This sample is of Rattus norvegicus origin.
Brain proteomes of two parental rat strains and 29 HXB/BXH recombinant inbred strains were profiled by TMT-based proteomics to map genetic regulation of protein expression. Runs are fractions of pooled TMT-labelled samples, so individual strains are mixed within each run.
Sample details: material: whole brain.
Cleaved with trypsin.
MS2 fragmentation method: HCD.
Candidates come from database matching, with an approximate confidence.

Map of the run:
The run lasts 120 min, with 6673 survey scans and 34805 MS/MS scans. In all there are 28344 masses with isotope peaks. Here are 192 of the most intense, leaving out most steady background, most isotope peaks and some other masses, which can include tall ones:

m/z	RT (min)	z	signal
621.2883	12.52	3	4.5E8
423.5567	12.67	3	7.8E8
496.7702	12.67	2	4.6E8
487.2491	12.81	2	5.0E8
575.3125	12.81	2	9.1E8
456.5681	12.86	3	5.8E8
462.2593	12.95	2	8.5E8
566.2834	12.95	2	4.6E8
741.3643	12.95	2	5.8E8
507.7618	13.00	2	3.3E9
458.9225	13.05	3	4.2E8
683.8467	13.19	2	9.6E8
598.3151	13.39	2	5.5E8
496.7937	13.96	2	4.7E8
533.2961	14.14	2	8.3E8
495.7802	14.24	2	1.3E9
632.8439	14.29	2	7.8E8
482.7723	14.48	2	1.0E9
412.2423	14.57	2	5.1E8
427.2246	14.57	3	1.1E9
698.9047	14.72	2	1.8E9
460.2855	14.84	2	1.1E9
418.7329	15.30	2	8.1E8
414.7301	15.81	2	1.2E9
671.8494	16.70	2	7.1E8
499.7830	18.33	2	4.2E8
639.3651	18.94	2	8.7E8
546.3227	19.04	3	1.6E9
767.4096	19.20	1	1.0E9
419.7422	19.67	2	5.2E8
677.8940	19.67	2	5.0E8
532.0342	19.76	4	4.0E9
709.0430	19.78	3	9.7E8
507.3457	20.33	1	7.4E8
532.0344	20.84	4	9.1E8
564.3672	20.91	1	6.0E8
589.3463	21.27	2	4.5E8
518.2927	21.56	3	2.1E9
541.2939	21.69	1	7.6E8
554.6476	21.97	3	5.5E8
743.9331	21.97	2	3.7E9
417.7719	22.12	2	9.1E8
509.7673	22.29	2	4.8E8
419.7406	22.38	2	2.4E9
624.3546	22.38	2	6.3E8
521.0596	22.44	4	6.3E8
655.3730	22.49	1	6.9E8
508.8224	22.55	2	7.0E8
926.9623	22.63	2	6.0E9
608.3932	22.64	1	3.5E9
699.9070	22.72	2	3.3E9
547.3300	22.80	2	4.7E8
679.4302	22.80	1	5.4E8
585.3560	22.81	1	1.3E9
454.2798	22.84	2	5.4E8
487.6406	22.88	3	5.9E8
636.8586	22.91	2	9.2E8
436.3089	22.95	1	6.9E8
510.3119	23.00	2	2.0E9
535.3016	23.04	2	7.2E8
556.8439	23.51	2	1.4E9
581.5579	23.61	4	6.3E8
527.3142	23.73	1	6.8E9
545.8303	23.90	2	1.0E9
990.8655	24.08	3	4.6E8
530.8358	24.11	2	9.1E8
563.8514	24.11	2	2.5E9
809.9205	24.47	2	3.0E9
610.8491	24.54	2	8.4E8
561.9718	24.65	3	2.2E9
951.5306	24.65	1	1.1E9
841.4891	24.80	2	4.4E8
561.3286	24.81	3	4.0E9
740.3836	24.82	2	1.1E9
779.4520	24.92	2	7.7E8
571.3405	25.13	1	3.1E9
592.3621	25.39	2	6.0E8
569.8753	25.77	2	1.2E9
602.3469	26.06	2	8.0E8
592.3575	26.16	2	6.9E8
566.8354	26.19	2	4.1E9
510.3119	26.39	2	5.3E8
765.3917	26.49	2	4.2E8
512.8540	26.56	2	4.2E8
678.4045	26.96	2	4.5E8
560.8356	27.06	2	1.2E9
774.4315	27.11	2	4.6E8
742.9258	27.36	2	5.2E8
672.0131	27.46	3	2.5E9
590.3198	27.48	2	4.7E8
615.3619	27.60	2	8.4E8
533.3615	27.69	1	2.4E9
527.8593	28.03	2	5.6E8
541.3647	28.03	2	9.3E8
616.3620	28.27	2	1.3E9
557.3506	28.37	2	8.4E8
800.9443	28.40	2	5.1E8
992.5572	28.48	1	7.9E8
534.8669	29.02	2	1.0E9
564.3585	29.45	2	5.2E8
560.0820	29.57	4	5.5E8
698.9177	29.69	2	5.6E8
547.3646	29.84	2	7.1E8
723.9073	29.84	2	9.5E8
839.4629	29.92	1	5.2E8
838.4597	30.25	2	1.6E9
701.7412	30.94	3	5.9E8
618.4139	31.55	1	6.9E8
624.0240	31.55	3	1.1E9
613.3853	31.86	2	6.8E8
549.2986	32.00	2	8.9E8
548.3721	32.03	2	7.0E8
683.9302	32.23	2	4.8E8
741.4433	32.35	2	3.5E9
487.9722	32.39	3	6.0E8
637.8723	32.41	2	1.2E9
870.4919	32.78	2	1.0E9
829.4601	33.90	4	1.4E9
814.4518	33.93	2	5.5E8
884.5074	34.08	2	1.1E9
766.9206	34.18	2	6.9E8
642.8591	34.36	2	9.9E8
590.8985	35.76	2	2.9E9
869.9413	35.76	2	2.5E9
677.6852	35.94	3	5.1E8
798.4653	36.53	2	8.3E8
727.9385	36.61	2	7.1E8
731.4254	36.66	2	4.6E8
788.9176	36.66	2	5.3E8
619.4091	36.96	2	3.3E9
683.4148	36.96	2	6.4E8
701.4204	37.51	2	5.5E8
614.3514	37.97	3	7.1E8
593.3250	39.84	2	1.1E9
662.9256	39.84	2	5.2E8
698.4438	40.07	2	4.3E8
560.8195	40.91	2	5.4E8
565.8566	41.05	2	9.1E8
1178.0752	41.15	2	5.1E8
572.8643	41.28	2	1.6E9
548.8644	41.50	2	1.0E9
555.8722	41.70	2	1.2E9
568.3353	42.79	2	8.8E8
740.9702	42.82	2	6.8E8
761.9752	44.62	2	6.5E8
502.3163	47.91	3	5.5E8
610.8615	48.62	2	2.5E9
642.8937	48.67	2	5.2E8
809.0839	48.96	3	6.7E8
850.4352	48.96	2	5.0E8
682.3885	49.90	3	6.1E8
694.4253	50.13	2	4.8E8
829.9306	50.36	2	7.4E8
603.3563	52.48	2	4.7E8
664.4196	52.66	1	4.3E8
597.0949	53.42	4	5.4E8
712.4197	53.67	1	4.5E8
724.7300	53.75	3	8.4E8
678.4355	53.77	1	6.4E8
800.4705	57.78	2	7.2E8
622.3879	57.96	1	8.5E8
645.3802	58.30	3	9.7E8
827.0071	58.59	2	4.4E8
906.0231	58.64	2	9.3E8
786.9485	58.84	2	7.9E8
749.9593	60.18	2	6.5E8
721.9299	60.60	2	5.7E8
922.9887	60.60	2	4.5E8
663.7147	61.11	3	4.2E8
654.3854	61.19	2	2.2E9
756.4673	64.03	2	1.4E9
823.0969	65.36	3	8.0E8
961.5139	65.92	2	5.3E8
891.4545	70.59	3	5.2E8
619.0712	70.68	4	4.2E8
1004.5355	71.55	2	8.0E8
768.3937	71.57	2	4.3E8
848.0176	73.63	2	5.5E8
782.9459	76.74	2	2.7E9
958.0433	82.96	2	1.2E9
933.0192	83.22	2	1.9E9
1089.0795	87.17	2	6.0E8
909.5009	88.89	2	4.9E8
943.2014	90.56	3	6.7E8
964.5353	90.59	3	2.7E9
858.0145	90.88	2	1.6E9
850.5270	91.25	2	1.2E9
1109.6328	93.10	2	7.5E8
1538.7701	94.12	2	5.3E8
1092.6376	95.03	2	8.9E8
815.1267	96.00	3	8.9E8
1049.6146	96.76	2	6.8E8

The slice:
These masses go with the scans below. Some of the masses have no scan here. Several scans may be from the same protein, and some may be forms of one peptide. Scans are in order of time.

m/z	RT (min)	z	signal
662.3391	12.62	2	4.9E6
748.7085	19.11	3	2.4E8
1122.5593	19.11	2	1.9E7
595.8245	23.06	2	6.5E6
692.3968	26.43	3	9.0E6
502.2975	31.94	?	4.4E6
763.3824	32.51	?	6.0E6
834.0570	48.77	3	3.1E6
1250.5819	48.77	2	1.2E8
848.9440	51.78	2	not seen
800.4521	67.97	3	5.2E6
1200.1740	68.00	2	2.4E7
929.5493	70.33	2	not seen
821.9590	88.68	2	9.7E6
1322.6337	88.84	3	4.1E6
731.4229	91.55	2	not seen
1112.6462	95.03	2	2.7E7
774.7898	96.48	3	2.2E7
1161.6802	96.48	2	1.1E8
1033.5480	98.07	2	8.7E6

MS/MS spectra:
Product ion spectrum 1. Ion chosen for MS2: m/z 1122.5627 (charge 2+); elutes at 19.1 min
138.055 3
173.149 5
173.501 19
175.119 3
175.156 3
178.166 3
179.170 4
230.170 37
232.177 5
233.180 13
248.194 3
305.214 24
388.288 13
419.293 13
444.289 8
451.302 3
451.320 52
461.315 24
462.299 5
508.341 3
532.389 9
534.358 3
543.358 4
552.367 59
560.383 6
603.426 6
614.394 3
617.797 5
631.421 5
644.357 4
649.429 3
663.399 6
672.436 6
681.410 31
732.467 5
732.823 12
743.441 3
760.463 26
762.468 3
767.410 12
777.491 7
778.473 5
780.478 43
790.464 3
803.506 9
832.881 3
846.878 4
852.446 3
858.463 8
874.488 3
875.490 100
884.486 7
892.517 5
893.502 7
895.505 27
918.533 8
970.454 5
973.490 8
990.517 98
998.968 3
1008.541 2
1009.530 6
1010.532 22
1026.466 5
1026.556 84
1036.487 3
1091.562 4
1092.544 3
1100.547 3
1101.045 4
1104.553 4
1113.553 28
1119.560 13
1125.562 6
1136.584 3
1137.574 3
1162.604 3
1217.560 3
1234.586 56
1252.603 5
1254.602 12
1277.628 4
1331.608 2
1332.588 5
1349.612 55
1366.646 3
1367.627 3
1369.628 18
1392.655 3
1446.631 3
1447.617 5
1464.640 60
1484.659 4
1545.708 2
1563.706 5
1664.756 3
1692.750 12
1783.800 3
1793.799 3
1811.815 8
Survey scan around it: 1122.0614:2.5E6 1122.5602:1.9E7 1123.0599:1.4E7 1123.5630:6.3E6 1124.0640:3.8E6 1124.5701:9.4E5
Candidate: [TMTpro]-RVAEDDEDDDVETK[TMTpro]
Probability correct: 99%
Alternative assignments: none found
Protein: Prothymosin alpha (Ptma, P06302)
Peaks accounted for: 451.320 y(1), 552.367 y(2), 681.410 y(3), 780.478 y(4), 895.505 y(5), 1010.532 y(6), 1125.562 y(7), 1254.602 y(8), 1369.628 y(9), 1484.659 y(10), 1783.800 y(13), 461.315 b(1), 560.383 b(2), 631.421 b(3), 760.463 b(4), 875.490 b(5), 990.517 b(6), 1119.560 b(7), 1234.586 b(8), 617.797 b(8)^2, 1349.612 b(9), 1464.640 b(10), 732.823 b(10)^2, 1563.706 b(11), 1692.750 b(12), 846.878 b(12)^2, 1793.799 b(13), 534.358 y(2)-H2O, 663.399 y(3)-H2O, 762.468 y(4)-H2O, 543.358 b(2)-NH3, 614.394 b(3)-NH3, 743.441 b(4)-NH3, 858.463 b(5)-NH3, 973.490 b(6)-NH3, 1217.560 b(8)-NH3, 1331.608 b(9)-H2O, 1332.588 b(9)-NH3, 1446.631 b(10)-H2O, 1447.617 b(10)-NH3, 1545.708 b(11)-H2O, 532.389 a(2), 603.426 a(3), 732.467 a(4), 1091.562 a(7), 1664.756 a(12), 1113.553 precursor-H2O^2, 305.214 cleaved tag

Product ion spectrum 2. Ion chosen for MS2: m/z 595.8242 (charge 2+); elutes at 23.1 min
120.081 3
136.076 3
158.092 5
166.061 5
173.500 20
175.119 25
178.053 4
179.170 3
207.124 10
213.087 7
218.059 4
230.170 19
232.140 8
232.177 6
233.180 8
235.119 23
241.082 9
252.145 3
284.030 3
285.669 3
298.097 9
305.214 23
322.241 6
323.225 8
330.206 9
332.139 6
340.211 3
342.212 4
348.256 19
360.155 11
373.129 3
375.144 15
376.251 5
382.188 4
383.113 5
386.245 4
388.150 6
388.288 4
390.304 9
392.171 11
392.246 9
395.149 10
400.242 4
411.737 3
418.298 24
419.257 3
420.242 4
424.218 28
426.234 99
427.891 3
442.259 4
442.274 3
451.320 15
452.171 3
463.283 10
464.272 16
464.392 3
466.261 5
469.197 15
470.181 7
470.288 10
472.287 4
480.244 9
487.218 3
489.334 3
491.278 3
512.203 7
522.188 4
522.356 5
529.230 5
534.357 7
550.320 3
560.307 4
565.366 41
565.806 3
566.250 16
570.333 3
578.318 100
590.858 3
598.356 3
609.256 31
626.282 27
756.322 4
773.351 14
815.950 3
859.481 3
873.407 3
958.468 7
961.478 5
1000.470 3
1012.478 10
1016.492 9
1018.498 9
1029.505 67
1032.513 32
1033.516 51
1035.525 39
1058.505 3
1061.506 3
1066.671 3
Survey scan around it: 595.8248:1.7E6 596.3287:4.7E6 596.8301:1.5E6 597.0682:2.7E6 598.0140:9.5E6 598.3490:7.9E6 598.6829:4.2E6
Candidate: [TMTpro]-LFPHC[Carbamidomethyl]GR
Probability correct: 98%
Alternative assignments: none found
Protein: ATPase H+ transporting V0 subunit D1 (Atp6v0d1, F7FFW7)
Peaks accounted for: 175.119 y(1), 232.140 y(2), 392.171 y(3), 529.230 y(4), 626.282 y(5), 773.351 y(6), 418.298 b(1), 565.366 b(2), 400.242 b(4)^2, 158.092 y(1)-NH3, 375.144 y(3)-NH3, 512.203 y(4)-NH3, 609.256 y(5)-NH3, 756.322 y(6)-NH3, 390.304 a(1), 382.188 int. FPH, 395.149 int. PHC[Carbamidomethyl], 452.171 int. PHC[Carbamidomethyl]G, 120.081 immonium F, 305.214 cleaved tag

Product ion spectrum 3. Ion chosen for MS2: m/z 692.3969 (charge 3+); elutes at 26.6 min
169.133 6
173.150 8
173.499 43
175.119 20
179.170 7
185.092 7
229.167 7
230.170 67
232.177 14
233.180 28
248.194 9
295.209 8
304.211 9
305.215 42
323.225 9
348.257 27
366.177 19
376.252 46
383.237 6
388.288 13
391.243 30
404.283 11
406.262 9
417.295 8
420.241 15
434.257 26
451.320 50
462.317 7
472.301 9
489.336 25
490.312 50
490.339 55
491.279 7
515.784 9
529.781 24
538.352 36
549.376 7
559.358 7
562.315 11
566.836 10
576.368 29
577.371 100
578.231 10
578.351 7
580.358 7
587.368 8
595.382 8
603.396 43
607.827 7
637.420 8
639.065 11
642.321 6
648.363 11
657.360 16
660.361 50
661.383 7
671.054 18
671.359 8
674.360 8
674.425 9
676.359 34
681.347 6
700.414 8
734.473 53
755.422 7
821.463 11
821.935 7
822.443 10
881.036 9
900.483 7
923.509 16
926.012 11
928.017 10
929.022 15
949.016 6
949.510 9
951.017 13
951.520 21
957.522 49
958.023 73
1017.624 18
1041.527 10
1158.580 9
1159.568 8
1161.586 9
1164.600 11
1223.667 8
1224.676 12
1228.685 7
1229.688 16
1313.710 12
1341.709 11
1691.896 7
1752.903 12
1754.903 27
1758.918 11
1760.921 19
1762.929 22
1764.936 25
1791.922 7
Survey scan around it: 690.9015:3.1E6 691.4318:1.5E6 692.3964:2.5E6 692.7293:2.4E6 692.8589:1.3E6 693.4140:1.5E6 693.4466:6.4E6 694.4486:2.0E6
Candidate: [TMTpro]-EQNPERPSVPVSK[TMTpro]
Probability correct: 99%
Alternative assignments: none found
Protein: RNA polymerase II-associated protein 1 (Rpap1, Q3T1I9)
Peaks accounted for: 451.320 y(1), 538.352 y(2), 637.420 y(3), 734.473 y(4), 1017.624 y(7), 587.368 y(8)^2, 700.414 y(10)^2, 821.463 y(12)^2, 434.257 b(1), 562.315 b(2), 676.359 b(3), 529.781 b(6)^2, 1341.709 b(9), 671.359 b(9)^2, 1041.527 b(6)-NH3, 406.262 a(1), 648.363 a(3), 1313.710 a(9), 305.215 cleaved tag

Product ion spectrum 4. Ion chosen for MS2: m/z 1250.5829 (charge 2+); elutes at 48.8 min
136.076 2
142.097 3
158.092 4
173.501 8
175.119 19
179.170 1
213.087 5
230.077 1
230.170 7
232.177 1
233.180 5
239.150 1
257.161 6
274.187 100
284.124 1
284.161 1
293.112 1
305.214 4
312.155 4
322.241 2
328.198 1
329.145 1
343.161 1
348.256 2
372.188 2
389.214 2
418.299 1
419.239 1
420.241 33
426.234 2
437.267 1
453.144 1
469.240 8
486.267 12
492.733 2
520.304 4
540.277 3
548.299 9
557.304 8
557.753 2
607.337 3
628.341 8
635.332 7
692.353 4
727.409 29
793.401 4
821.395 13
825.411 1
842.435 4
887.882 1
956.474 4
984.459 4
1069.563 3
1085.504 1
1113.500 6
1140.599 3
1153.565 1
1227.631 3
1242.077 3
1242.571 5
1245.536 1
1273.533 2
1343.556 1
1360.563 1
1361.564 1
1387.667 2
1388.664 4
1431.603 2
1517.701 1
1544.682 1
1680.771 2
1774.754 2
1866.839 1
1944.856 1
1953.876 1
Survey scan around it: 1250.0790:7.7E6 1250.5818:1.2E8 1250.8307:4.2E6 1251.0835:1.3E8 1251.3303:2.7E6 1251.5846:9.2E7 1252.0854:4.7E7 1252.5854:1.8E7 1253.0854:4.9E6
Candidate: [TMTpro]-DQSGEYEC[Carbamidomethyl]SALNDVAAPDVR
Probability correct: 99%
Alternative assignments: none found
Protein: Opioid-binding protein/cell adhesion molecule (Opcml, P32736)
Peaks accounted for: 175.119 y(1), 274.187 y(2), 389.214 y(3), 486.267 y(4), 557.304 y(5), 628.341 y(6), 727.409 y(7), 842.435 y(8), 956.474 y(9), 1069.563 y(10), 1140.599 y(11), 1227.631 y(12), 1387.667 y(13), 420.241 b(1), 548.299 b(2), 635.332 b(3), 692.353 b(4), 821.395 b(5), 984.459 b(6), 1113.500 b(7), 1273.533 b(8), 1360.563 b(9), 1431.603 b(10), 1544.682 b(11), 158.092 y(1)-NH3, 257.161 y(2)-NH3, 372.188 y(3)-NH3, 469.240 y(4)-NH3, 540.277 y(5)-NH3, 825.411 y(8)-NH3, 520.304 a(2), 607.337 a(3), 793.401 a(5), 1085.504 a(7), 1245.536 a(8), 1242.077 precursor-NH3^2, 213.087 int. PD, 230.077 int. ND, 284.124 int. APD, 293.112 int. EY, 312.155 int. PDV, 329.145 int. NDV, 343.161 int. LND, 453.144 int. YEC[Carbamidomethyl], 136.076 immonium Y, 305.214 cleaved tag, 1242.571 precursor-NH3^2 M+1, 1361.564 b(9) M+1

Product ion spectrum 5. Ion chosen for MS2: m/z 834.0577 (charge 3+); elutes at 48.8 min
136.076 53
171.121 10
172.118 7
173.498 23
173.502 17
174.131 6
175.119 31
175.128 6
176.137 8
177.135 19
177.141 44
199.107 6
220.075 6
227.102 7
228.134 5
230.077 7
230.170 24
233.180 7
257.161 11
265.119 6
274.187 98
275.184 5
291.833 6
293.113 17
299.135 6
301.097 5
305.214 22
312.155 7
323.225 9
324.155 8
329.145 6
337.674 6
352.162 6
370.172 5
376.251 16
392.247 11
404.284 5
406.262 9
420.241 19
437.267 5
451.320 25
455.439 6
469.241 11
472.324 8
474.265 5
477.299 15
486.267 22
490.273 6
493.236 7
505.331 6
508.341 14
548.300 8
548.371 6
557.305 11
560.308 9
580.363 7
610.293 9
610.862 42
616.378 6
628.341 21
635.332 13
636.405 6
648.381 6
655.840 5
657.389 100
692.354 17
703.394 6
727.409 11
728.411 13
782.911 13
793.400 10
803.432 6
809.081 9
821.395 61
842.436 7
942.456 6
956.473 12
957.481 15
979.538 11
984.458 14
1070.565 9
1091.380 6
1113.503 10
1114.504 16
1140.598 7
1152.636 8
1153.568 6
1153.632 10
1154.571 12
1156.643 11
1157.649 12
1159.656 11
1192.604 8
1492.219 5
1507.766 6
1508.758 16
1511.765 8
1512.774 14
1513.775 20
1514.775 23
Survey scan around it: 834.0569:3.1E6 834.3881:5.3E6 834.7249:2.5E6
Same neutral mass as scan 4, at another charge and at about the same time. Recurring here: that scan's y(2), y(4), y(5), y(6), y(7), y(8), y(9) and y(11).
Candidate: [TMTpro]-DQSGEYEC[Carbamidomethyl]SALNDVAAPDVR
Probability correct: 99%
Alternative assignments: none found
Protein: Opioid-binding protein/cell adhesion molecule (Opcml, P32736)
Peaks accounted for: 175.119 y(1), 274.187 y(2), 486.267 y(4), 557.305 y(5), 628.341 y(6), 727.409 y(7), 842.436 y(8), 956.473 y(9), 1140.598 y(11), 420.241 b(1), 548.300 b(2), 635.332 b(3), 692.354 b(4), 821.395 b(5), 984.458 b(6), 1113.503 b(7), 257.161 y(2)-NH3, 469.241 y(4)-NH3, 392.247 a(1), 793.400 a(5), 312.155 int. PDV, 329.145 int. NDV, 136.076 immonium Y, 305.214 cleaved tag

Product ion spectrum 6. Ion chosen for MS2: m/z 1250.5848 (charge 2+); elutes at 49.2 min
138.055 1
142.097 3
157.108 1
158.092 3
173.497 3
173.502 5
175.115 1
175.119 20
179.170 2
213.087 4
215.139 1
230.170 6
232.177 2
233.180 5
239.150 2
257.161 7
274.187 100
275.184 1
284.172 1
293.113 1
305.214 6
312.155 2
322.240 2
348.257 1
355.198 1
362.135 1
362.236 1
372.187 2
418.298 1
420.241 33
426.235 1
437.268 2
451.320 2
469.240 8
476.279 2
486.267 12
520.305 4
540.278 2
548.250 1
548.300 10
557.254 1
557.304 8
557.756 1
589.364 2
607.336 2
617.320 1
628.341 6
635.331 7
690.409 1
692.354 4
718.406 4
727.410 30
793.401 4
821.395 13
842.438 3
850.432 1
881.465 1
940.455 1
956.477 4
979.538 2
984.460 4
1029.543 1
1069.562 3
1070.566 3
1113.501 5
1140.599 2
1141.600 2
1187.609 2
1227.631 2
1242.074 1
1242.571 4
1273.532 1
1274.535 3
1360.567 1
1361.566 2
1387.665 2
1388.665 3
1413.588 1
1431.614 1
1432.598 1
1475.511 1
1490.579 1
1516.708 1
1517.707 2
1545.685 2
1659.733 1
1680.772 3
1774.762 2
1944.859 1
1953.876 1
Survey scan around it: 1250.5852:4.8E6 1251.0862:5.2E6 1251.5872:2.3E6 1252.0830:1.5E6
Same neutral mass as scan 5, at another charge and at about the same time. The peaks in common include that scan's y(2), y(4), y(5), y(6), y(7), y(8), y(9) and y(11).
Candidate: [TMTpro]-DQSGEYEC[Carbamidomethyl]SALNDVAAPDVR
Probability correct: 99%
Alternative assignments: none found
Protein: Opioid-binding protein/cell adhesion molecule (Opcml, P32736)
Peaks accounted for: 175.119 y(1), 274.187 y(2), 486.267 y(4), 557.304 y(5), 628.341 y(6), 727.410 y(7), 842.438 y(8), 956.477 y(9), 1069.562 y(10), 1140.599 y(11), 1227.631 y(12), 1387.665 y(13), 1516.708 y(14), 420.241 b(1), 548.300 b(2), 635.331 b(3), 692.354 b(4), 821.395 b(5), 984.460 b(6), 1113.501 b(7), 1273.532 b(8), 1360.567 b(9), 1431.614 b(10), 157.108 y(1)-H2O, 158.092 y(1)-NH3, 257.161 y(2)-NH3, 372.187 y(3)-NH3, 469.240 y(4)-NH3, 540.278 y(5)-NH3, 617.320 b(3)-H2O, 1413.588 b(10)-H2O, 520.305 a(2), 607.336 a(3), 793.401 a(5), 1242.074 precursor-NH3^2, 213.087 int. PD, 293.113 int. EY, 312.155 int. PDV, 305.214 cleaved tag, 1070.566 y(10) M+1, 1141.600 y(11) M+1, 1242.571 precursor-NH3^2 M+1, 1361.566 b(9) M+1, 1388.665 y(13) M+1

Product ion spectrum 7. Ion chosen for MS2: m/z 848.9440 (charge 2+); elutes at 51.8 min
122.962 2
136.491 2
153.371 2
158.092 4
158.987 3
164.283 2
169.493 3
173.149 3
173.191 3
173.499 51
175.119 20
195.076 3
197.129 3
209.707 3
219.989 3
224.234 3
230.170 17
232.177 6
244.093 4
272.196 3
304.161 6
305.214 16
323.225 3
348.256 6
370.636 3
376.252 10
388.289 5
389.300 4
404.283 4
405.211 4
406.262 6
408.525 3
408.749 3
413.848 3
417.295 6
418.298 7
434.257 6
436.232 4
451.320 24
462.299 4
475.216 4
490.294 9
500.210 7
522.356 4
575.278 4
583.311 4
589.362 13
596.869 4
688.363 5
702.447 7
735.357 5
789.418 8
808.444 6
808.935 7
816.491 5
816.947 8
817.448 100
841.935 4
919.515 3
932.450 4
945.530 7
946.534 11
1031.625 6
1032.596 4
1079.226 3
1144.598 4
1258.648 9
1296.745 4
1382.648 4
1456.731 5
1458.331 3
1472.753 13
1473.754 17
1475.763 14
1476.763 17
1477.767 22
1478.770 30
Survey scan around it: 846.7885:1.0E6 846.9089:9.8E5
Candidate: [TMTpro]-ANVINEIM[Oxidation]STER
Probability correct: 99%
Alternative assignments: none found
Protein: Rho guanine nucleotide exchange factor 9 (Arhgef9, Q9QX73)
Peaks accounted for: 175.119 y(1), 304.161 y(2), 405.211 y(3), 376.252 b(1), 490.294 b(2), 589.362 b(3), 702.447 b(4), 816.491 b(5), 945.530 b(6), 158.092 y(1)-NH3, 475.216 y(4)-NH3, 575.278 y(5)-CH4SO, 688.363 y(6)-CH4SO, 348.256 a(1), 462.299 a(2), 816.947 precursor-CH4SO^2, 305.214 cleaved tag

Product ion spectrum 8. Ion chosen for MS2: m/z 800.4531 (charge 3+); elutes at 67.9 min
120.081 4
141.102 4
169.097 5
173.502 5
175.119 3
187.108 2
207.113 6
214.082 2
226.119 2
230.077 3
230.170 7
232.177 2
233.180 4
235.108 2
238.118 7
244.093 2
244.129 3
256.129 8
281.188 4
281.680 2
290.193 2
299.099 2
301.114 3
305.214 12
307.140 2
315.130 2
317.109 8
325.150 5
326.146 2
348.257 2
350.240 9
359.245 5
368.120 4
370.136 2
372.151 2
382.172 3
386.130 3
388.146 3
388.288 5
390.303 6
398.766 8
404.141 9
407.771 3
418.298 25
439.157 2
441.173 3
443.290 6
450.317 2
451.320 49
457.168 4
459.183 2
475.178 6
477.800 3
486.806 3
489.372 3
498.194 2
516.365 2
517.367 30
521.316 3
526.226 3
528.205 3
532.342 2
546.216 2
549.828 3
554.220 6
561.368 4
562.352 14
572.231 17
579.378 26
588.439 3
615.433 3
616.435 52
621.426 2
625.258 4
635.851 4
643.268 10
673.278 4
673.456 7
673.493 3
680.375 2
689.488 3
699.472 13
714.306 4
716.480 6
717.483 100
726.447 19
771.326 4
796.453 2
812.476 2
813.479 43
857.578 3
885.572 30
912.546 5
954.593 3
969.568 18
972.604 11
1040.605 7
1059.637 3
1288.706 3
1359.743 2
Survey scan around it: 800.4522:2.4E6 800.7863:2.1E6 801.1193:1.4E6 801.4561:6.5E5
Candidate: [TMTpro]-LVVTPASSGGDAAGVSFQK[TMTpro]
Probability correct: 99%
Alternative assignments: none found
Protein: BTB/POZ domain-containing protein 17 (Btbd17, A6HKJ0)
Peaks accounted for: 451.320 y(1), 579.378 y(2), 290.193 y(2)^2, 726.447 y(3), 813.479 y(4), 912.546 y(5), 969.568 y(6), 1040.605 y(7), 418.298 b(1), 517.367 b(2), 616.435 b(3), 717.483 b(4), 885.572 b(6), 972.604 b(7), 1059.637 b(8), 1288.706 b(11), 1359.743 b(12), 561.368 y(2)-H2O, 562.352 y(2)-NH3, 281.680 y(2)-NH3^2, 796.453 y(4)-NH3, 699.472 b(4)-H2O, 954.593 b(7)-H2O, 390.303 a(1), 489.372 a(2), 588.439 a(3), 689.488 a(4), 857.578 a(6), 141.102 int. PA-CO, 169.097 int. PA, 187.108 int. VS, 207.113 int. SF-CO, 226.119 int. GVS-H2O, 230.077 int. GGD, 235.108 int. SF, 238.118 int. PAS-H2O, 244.093 int. GDA, 244.129 int. GVS, 256.129 int. PAS, 301.114 int. GGDA, 315.130 int. GDAA, 317.109 int. SGGD, 120.081 immonium F, 305.214 cleaved tag

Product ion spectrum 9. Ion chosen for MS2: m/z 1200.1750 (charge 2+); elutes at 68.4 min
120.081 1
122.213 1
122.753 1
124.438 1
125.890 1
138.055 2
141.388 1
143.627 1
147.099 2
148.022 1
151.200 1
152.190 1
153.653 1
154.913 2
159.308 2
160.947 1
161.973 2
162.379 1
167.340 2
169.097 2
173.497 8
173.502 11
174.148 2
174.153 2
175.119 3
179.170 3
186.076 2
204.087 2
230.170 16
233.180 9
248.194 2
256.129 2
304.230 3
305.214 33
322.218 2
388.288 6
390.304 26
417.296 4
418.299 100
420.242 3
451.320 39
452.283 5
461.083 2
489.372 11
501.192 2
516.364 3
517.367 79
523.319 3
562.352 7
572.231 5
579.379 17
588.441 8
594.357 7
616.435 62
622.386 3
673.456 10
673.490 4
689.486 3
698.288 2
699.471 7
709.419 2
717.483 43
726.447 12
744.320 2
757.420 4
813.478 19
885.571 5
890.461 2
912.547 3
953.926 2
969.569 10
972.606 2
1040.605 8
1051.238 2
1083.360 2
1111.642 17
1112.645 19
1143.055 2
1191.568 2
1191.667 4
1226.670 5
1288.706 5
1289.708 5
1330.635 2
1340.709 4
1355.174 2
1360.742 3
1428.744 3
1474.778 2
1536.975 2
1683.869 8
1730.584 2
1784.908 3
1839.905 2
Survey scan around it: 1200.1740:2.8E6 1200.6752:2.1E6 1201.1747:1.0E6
The same neutral mass as scan 8, at another charge. The peaks in common include that scan's b(11), y(1), y(2), y(3), y(4), y(5), y(6) and y(7).
Candidate: [TMTpro]-LVVTPASSGGDAAGVSFQK[TMTpro]
Probability correct: 99%
Alternative assignments: none found
Protein: BTB/POZ domain-containing protein 17 (Btbd17, A6HKJ0)
Peaks accounted for: 451.320 y(1), 579.379 y(2), 726.447 y(3), 813.478 y(4), 912.547 y(5), 969.569 y(6), 1040.605 y(7), 1111.642 y(8), 1226.670 y(9), 1340.709 y(11), 418.299 b(1), 517.367 b(2), 616.435 b(3), 717.483 b(4), 885.571 b(6), 972.606 b(7), 1288.706 b(11), 562.352 y(2)-NH3, 709.419 y(3)-NH3, 699.471 b(4)-H2O, 390.304 a(1), 489.372 a(2), 588.441 a(3), 689.486 a(4), 1191.667 precursor-NH3^2, 169.097 int. PA, 256.129 int. PAS, 120.081 immonium F, 305.214 cleaved tag, 1112.645 y(8) M+1, 1289.708 b(11) M+1

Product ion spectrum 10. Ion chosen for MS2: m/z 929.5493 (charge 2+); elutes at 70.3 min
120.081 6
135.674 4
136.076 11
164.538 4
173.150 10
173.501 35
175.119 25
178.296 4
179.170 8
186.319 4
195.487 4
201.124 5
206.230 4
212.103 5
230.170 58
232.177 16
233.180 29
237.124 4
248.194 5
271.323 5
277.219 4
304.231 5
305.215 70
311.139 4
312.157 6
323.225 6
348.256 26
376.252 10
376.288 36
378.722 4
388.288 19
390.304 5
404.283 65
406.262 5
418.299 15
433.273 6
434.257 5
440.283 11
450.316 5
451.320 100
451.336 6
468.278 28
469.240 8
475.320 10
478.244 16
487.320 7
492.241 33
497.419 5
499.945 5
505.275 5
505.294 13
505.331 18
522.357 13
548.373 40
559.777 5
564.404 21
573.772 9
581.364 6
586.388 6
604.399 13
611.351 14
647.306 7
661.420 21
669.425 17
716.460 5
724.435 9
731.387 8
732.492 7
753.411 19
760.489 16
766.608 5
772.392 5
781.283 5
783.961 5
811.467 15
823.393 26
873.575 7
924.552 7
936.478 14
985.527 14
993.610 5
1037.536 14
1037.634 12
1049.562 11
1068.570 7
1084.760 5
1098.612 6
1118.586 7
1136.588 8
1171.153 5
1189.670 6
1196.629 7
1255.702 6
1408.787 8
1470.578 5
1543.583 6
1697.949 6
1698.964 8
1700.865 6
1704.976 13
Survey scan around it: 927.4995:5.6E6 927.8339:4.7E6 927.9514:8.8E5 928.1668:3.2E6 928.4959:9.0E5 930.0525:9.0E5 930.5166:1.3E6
Candidate: [TMTpro]-VTVGVIGSGDFAK[TMTpro]
Probability correct: 99%
Alternative assignments: none found
Protein: STEAP2 metalloreductase (Steap2, D4A6H3)
Peaks accounted for: 451.320 y(1), 522.357 y(2), 669.425 y(3), 985.527 y(7), 1098.612 y(8), 404.283 b(1), 505.331 b(2), 604.399 b(3), 661.420 b(4), 760.489 b(5), 873.575 b(6), 1189.670 b(10), 487.320 b(2)-H2O, 586.388 b(3)-H2O, 376.288 a(1), 732.492 a(5), 120.081 immonium F, 305.215 cleaved tag

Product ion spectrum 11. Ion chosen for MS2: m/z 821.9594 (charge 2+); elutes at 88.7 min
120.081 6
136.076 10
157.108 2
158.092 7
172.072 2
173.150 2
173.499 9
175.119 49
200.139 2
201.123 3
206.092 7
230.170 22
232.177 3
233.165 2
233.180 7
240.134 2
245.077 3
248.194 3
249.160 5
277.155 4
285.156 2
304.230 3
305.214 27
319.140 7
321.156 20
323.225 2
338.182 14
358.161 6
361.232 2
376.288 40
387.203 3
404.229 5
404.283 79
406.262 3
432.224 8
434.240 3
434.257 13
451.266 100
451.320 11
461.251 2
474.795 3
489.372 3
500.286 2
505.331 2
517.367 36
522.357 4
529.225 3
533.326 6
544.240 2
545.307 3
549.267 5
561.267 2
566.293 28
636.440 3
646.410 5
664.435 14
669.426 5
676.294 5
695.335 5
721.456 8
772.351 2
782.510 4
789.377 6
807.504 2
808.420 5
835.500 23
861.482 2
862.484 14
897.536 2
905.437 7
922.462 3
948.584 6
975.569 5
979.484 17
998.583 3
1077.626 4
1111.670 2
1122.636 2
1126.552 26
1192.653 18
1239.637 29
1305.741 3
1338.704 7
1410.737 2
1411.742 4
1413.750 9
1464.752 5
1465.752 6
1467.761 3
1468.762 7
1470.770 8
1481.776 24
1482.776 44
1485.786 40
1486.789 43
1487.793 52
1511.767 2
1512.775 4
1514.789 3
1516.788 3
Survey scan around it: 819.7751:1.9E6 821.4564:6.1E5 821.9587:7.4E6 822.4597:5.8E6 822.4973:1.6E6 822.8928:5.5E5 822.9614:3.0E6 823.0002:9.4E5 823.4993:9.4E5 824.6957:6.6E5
Candidate: [TMTpro]-VIFGNIEDIYR
Probability correct: 99%
Alternative assignments: none found
Protein: Rho guanine nucleotide exchange factor 9 (Arhgef9, Q9QX73)
Peaks accounted for: 175.119 y(1), 338.182 y(2), 451.266 y(3), 566.293 y(4), 695.335 y(5), 808.420 y(6), 922.462 y(7), 979.484 y(8), 1126.552 y(9), 1239.637 y(10), 404.283 b(1), 517.367 b(2), 664.435 b(3), 721.456 b(4), 835.500 b(5), 948.584 b(6), 1077.626 b(7), 1192.653 b(8), 1305.741 b(9), 157.108 y(1)-H2O, 158.092 y(1)-NH3, 321.156 y(2)-NH3, 434.240 y(3)-NH3, 549.267 y(4)-NH3, 905.437 y(7)-NH3, 376.288 a(1), 489.372 a(2), 636.440 a(3), 807.504 a(5), 172.072 int. GN, 245.077 int. ED, 249.160 int. IY-CO, 277.155 int. IY, 285.156 int. GNI, 319.140 int. FGN, 358.161 int. IED, 432.224 int. IFGN, 120.081 immonium F, 136.076 immonium Y, 305.214 cleaved tag

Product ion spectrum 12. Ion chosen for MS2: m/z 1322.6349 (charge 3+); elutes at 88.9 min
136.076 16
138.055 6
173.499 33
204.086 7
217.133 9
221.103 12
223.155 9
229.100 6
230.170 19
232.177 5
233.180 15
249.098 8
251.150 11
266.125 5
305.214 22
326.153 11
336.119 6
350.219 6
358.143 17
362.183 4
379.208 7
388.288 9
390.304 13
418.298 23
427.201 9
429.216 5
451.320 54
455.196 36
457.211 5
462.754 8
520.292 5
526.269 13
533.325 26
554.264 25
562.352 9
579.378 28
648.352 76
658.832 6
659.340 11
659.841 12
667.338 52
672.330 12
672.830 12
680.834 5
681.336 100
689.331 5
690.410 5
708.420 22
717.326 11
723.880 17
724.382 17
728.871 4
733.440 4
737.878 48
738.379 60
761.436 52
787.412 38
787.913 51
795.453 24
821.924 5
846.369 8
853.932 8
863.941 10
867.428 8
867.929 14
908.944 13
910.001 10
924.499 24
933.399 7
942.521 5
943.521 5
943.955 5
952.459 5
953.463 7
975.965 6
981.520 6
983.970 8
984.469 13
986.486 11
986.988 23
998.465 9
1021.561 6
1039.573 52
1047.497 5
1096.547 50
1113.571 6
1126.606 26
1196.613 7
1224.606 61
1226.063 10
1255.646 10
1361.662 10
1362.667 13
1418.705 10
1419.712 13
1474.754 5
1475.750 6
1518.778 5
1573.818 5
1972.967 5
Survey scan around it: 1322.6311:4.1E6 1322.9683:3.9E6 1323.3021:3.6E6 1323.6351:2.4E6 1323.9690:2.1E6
Candidate: [TMTpro]-IDDIYGDQHLVC[Carbamidomethyl]TC[Carbamidomethyl]PPMEVYESPFSEQK[TMTpro]
Probability correct: 99%
Alternative assignments: none found
Protein: Glycine cleavage system P protein (Gldc, A0A8I6AWV3)
Peaks accounted for: 451.320 y(1), 579.378 y(2), 708.420 y(3), 795.453 y(4), 942.521 y(5), 1039.573 y(6), 520.292 y(6)^2, 1126.606 y(7), 1255.646 y(8), 1418.705 y(9), 986.486 y(14)^2, 418.298 b(1), 533.325 b(2), 648.352 b(3), 761.436 b(4), 924.499 b(5), 981.520 b(6), 1096.547 b(7), 1224.606 b(8), 1361.662 b(9), 681.336 b(9)^2, 1474.754 b(10), 737.878 b(10)^2, 1573.818 b(11), 787.412 b(11)^2, 867.428 b(12)^2, 562.352 y(2)-NH3, 690.410 y(3)-H2O, 462.754 y(5)-H2O^2, 1021.561 y(6)-H2O, 672.330 b(9)-H2O^2, 728.871 b(10)-H2O^2, 908.944 b(13)-H2O^2, 390.304 a(1), 733.440 a(4), 1196.613 a(8), 223.155 int. HL-CO, 229.100 int. PM, 251.150 int. HL, 266.125 int. QH, 326.153 int. PPM, 336.119 int. YGD, 350.219 int. HLV, 358.143 int. PME, 379.208 int. QHL, 455.196 int. PPME, 457.211 int. PMEV, 554.264 int. PPMEV, 717.326 int. PPMEVY, 136.076 immonium Y, 305.214 cleaved tag, 672.830 b(9)-H2O^2 M+1, 738.379 b(10)^2 M+1, 787.913 b(11)^2 M+1, 867.929 b(12)^2 M+1, 943.521 y(5) M+1, 986.988 y(14)^2 M+1, 1362.667 b(9) M+1, 1419.712 y(9) M+1, 1475.750 b(10) M+1

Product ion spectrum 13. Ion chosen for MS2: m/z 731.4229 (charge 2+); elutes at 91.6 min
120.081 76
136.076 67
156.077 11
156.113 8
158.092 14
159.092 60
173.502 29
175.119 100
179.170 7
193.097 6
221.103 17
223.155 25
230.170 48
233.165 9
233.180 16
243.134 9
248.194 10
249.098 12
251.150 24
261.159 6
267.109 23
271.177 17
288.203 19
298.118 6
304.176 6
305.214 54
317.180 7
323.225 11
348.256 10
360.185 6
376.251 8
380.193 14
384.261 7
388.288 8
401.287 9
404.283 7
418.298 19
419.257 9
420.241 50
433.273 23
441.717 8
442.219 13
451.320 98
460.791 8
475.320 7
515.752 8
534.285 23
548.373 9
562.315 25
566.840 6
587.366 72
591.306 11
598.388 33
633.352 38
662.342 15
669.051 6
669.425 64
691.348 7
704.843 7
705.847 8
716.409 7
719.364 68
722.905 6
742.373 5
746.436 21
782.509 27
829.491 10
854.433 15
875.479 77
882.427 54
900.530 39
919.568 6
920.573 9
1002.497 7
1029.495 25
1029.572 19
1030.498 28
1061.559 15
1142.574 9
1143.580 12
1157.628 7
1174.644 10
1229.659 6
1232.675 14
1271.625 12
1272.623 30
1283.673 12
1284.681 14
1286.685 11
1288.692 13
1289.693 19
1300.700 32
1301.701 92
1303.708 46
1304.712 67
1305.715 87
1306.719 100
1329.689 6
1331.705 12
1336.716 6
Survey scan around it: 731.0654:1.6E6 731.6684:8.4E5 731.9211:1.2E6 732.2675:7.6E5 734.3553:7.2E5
Candidate: [TMTpro]-QEALEWLLR
Probability correct: 99%
Alternative assignments: none found
Protein: Xaa-Pro aminopeptidase 1 (Xpnpep1, O54975)
Peaks accounted for: 175.119 y(1), 288.203 y(2), 401.287 y(3), 587.366 y(4), 716.409 y(5), 829.491 y(6), 900.530 y(7), 1029.572 y(8), 433.273 b(1), 562.315 b(2), 633.352 b(3), 746.436 b(4), 875.479 b(5), 1061.559 b(6), 1174.644 b(7), 158.092 y(1)-NH3, 271.177 y(2)-NH3, 384.261 y(3)-NH3, 722.905 precursor-NH3^2, 159.092 immonium W, 305.214 cleaved tag

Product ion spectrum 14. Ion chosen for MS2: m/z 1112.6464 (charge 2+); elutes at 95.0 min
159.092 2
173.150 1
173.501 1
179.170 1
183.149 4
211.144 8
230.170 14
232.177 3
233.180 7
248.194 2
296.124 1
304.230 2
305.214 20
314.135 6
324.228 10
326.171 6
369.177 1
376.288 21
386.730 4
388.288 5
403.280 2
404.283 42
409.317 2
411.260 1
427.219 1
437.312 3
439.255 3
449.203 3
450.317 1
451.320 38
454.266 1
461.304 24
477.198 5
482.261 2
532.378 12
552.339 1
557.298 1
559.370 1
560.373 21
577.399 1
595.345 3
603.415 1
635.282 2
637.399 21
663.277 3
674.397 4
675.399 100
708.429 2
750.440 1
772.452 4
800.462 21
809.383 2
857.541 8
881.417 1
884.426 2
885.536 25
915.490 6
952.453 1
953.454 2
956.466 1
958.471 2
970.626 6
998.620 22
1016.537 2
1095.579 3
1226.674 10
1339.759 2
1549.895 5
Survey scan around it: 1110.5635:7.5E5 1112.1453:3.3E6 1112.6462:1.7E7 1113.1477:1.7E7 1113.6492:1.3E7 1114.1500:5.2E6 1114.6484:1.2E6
Candidate: [TMTpro]-VGVDPLIIPTDYWK[TMTpro]
Probability correct: 99%
Alternative assignments: none found
Protein: Xaa-Pro aminopeptidase 1 (Xpnpep1, O54975)
Peaks accounted for: 451.320 y(1), 637.399 y(2), 800.462 y(3), 915.490 y(4), 1016.537 y(5), 1226.674 y(7), 1339.759 y(8), 1549.895 y(10), 404.283 b(1), 461.304 b(2), 560.373 b(3), 675.399 b(4), 772.452 b(5), 885.536 b(6), 998.620 b(7), 1095.579 y(6)-H2O, 376.288 a(1), 532.378 a(3), 857.541 a(6), 970.626 a(7), 183.149 int. PL-CO, 211.144 int. PL, 296.124 int. PTD-H2O, 314.135 int. PTD, 324.228 int. PLI, 326.171 int. DPL, 369.177 int. GVDP, 427.219 int. IPTD, 437.312 int. PLII, 439.255 int. DPLI, 477.198 int. PTDY, 663.277 int. PTDYW, 159.092 immonium W, 305.214 cleaved tag

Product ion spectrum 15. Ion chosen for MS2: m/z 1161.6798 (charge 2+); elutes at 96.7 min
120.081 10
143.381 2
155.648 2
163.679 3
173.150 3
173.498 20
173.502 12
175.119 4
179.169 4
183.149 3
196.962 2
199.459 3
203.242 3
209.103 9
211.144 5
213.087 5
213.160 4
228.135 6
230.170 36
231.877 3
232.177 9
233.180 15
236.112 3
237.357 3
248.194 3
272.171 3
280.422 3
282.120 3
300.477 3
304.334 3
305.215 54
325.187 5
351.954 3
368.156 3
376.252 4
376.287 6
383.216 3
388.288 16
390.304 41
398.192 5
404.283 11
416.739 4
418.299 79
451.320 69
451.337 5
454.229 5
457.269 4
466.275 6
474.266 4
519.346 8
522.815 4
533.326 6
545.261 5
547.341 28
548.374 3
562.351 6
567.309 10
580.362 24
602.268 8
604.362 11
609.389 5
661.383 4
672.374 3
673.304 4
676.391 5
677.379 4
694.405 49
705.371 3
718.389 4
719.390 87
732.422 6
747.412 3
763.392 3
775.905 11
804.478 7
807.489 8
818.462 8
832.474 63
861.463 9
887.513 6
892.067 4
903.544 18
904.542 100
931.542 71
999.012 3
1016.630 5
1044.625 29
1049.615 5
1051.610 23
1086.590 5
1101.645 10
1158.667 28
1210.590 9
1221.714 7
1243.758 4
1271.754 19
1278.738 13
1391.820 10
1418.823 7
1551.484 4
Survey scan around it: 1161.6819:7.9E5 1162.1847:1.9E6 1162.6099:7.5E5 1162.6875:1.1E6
Candidate: [TMTpro]-IEGDLVLGGLFPINEK[TMTpro]
Probability correct: 99%
Alternative assignments: none found
Protein: Metabotropic glutamate receptor 3 (Grm3, P31422)
Peaks accounted for: 451.320 y(1), 580.362 y(2), 694.405 y(3), 807.489 y(4), 904.542 y(5), 1051.610 y(6), 1221.714 y(8), 1278.738 y(9), 1391.820 y(10), 418.299 b(1), 547.341 b(2), 604.362 b(3), 719.390 b(4), 832.474 b(5), 931.542 b(6), 1044.625 b(7), 1101.645 b(8), 1158.667 b(9), 1271.754 b(10), 1418.823 b(11), 562.351 y(2)-H2O, 676.391 y(3)-H2O, 677.379 y(3)-NH3, 887.513 y(5)-NH3, 390.304 a(1), 519.346 a(2), 804.478 a(5), 903.544 a(6), 1016.630 a(7), 1243.758 a(10), 183.149 int. PI-CO, 211.144 int. PI, 213.160 int. LV, 228.135 int. IN, 325.187 int. PIN, 454.229 int. PINE, 120.081 immonium F, 305.215 cleaved tag

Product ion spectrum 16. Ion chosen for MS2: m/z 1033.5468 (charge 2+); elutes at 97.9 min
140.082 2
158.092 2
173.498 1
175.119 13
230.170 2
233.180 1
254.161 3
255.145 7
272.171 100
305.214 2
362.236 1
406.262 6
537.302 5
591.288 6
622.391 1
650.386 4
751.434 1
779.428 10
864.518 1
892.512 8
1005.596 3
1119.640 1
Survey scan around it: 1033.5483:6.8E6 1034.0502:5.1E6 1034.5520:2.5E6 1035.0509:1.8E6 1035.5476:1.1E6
Candidate: [TMTpro]-TMLELINQLDGFDPR
Probability correct: 99%
Alternative assignments: none found
Protein: 26S proteasome regulatory subunit 7 (Psmc2, A6K5A1)
Peaks accounted for: 175.119 y(1), 272.171 y(2), 591.288 y(5), 406.262 b(1), 537.302 b(2), 650.386 b(3), 779.428 b(4), 892.512 b(5), 1005.596 b(6), 1119.640 b(7), 158.092 y(1)-NH3, 254.161 y(2)-H2O, 255.145 y(2)-NH3, 622.391 a(3), 751.434 a(4), 864.518 a(5), 305.214 cleaved tag

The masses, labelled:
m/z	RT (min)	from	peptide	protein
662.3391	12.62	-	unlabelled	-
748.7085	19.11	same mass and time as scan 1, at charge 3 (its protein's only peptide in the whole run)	[TMTpro]-RVAEDDEDDDVETK[TMTpro]	Ptma (rests on one peptide)
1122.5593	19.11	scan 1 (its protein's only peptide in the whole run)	[TMTpro]-RVAEDDEDDDVETK[TMTpro]	Ptma (rests on one peptide)
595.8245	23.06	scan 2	[TMTpro]-LFPHC[Carbamidomethyl]GR	Atp6v0d1
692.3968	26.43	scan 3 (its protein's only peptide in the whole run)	[TMTpro]-EQNPERPSVPVSK[TMTpro]	Rpap1 (rests on one peptide)
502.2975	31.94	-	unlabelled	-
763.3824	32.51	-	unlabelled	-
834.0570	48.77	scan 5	[TMTpro]-DQSGEYEC[Carbamidomethyl]SALNDVAAPDVR	Opcml
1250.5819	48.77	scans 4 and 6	[TMTpro]-DQSGEYEC[Carbamidomethyl]SALNDVAAPDVR	Opcml
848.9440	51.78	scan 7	[TMTpro]-ANVINEIM[Oxidation]STER	Arhgef9
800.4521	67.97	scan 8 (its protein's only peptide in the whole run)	[TMTpro]-LVVTPASSGGDAAGVSFQK[TMTpro]	Btbd17 (rests on one peptide)
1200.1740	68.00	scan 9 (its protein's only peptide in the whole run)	[TMTpro]-LVVTPASSGGDAAGVSFQK[TMTpro]	Btbd17 (rests on one peptide)
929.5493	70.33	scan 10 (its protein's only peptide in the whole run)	[TMTpro]-VTVGVIGSGDFAK[TMTpro]	Steap2 (rests on one peptide)
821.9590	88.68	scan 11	[TMTpro]-VIFGNIEDIYR	Arhgef9
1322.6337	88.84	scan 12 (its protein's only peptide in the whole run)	[TMTpro]-IDDIYGDQHLVC[Carbamidomethyl]TC[Carbamidomethyl]PPMEVYESPFSEQK[TMTpro]	Gldc (rests on one peptide)
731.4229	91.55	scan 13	[TMTpro]-QEALEWLLR	Xpnpep1
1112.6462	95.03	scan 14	[TMTpro]-VGVDPLIIPTDYWK[TMTpro]	Xpnpep1
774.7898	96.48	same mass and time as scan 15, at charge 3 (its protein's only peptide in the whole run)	[TMTpro]-IEGDLVLGGLFPINEK[TMTpro]	Grm3 (rests on one peptide)
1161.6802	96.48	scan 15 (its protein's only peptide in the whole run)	[TMTpro]-IEGDLVLGGLFPINEK[TMTpro]	Grm3 (rests on one peptide)
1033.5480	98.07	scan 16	[TMTpro]-TMLELINQLDGFDPR	Psmc2

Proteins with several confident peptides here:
- Scans 7 and 11: 2 peptides of Rho guanine nucleotide exchange factor 9 (Arhgef9, Q9QX73). These scans cover residues 112-123 and 154-164 of its 493 residues.
- Scans 13 and 14: 2 peptides of Xaa-Pro aminopeptidase 1 (Xpnpep1, O54975). These scans cover residues 117-130 and 606-614 of its 623 residues.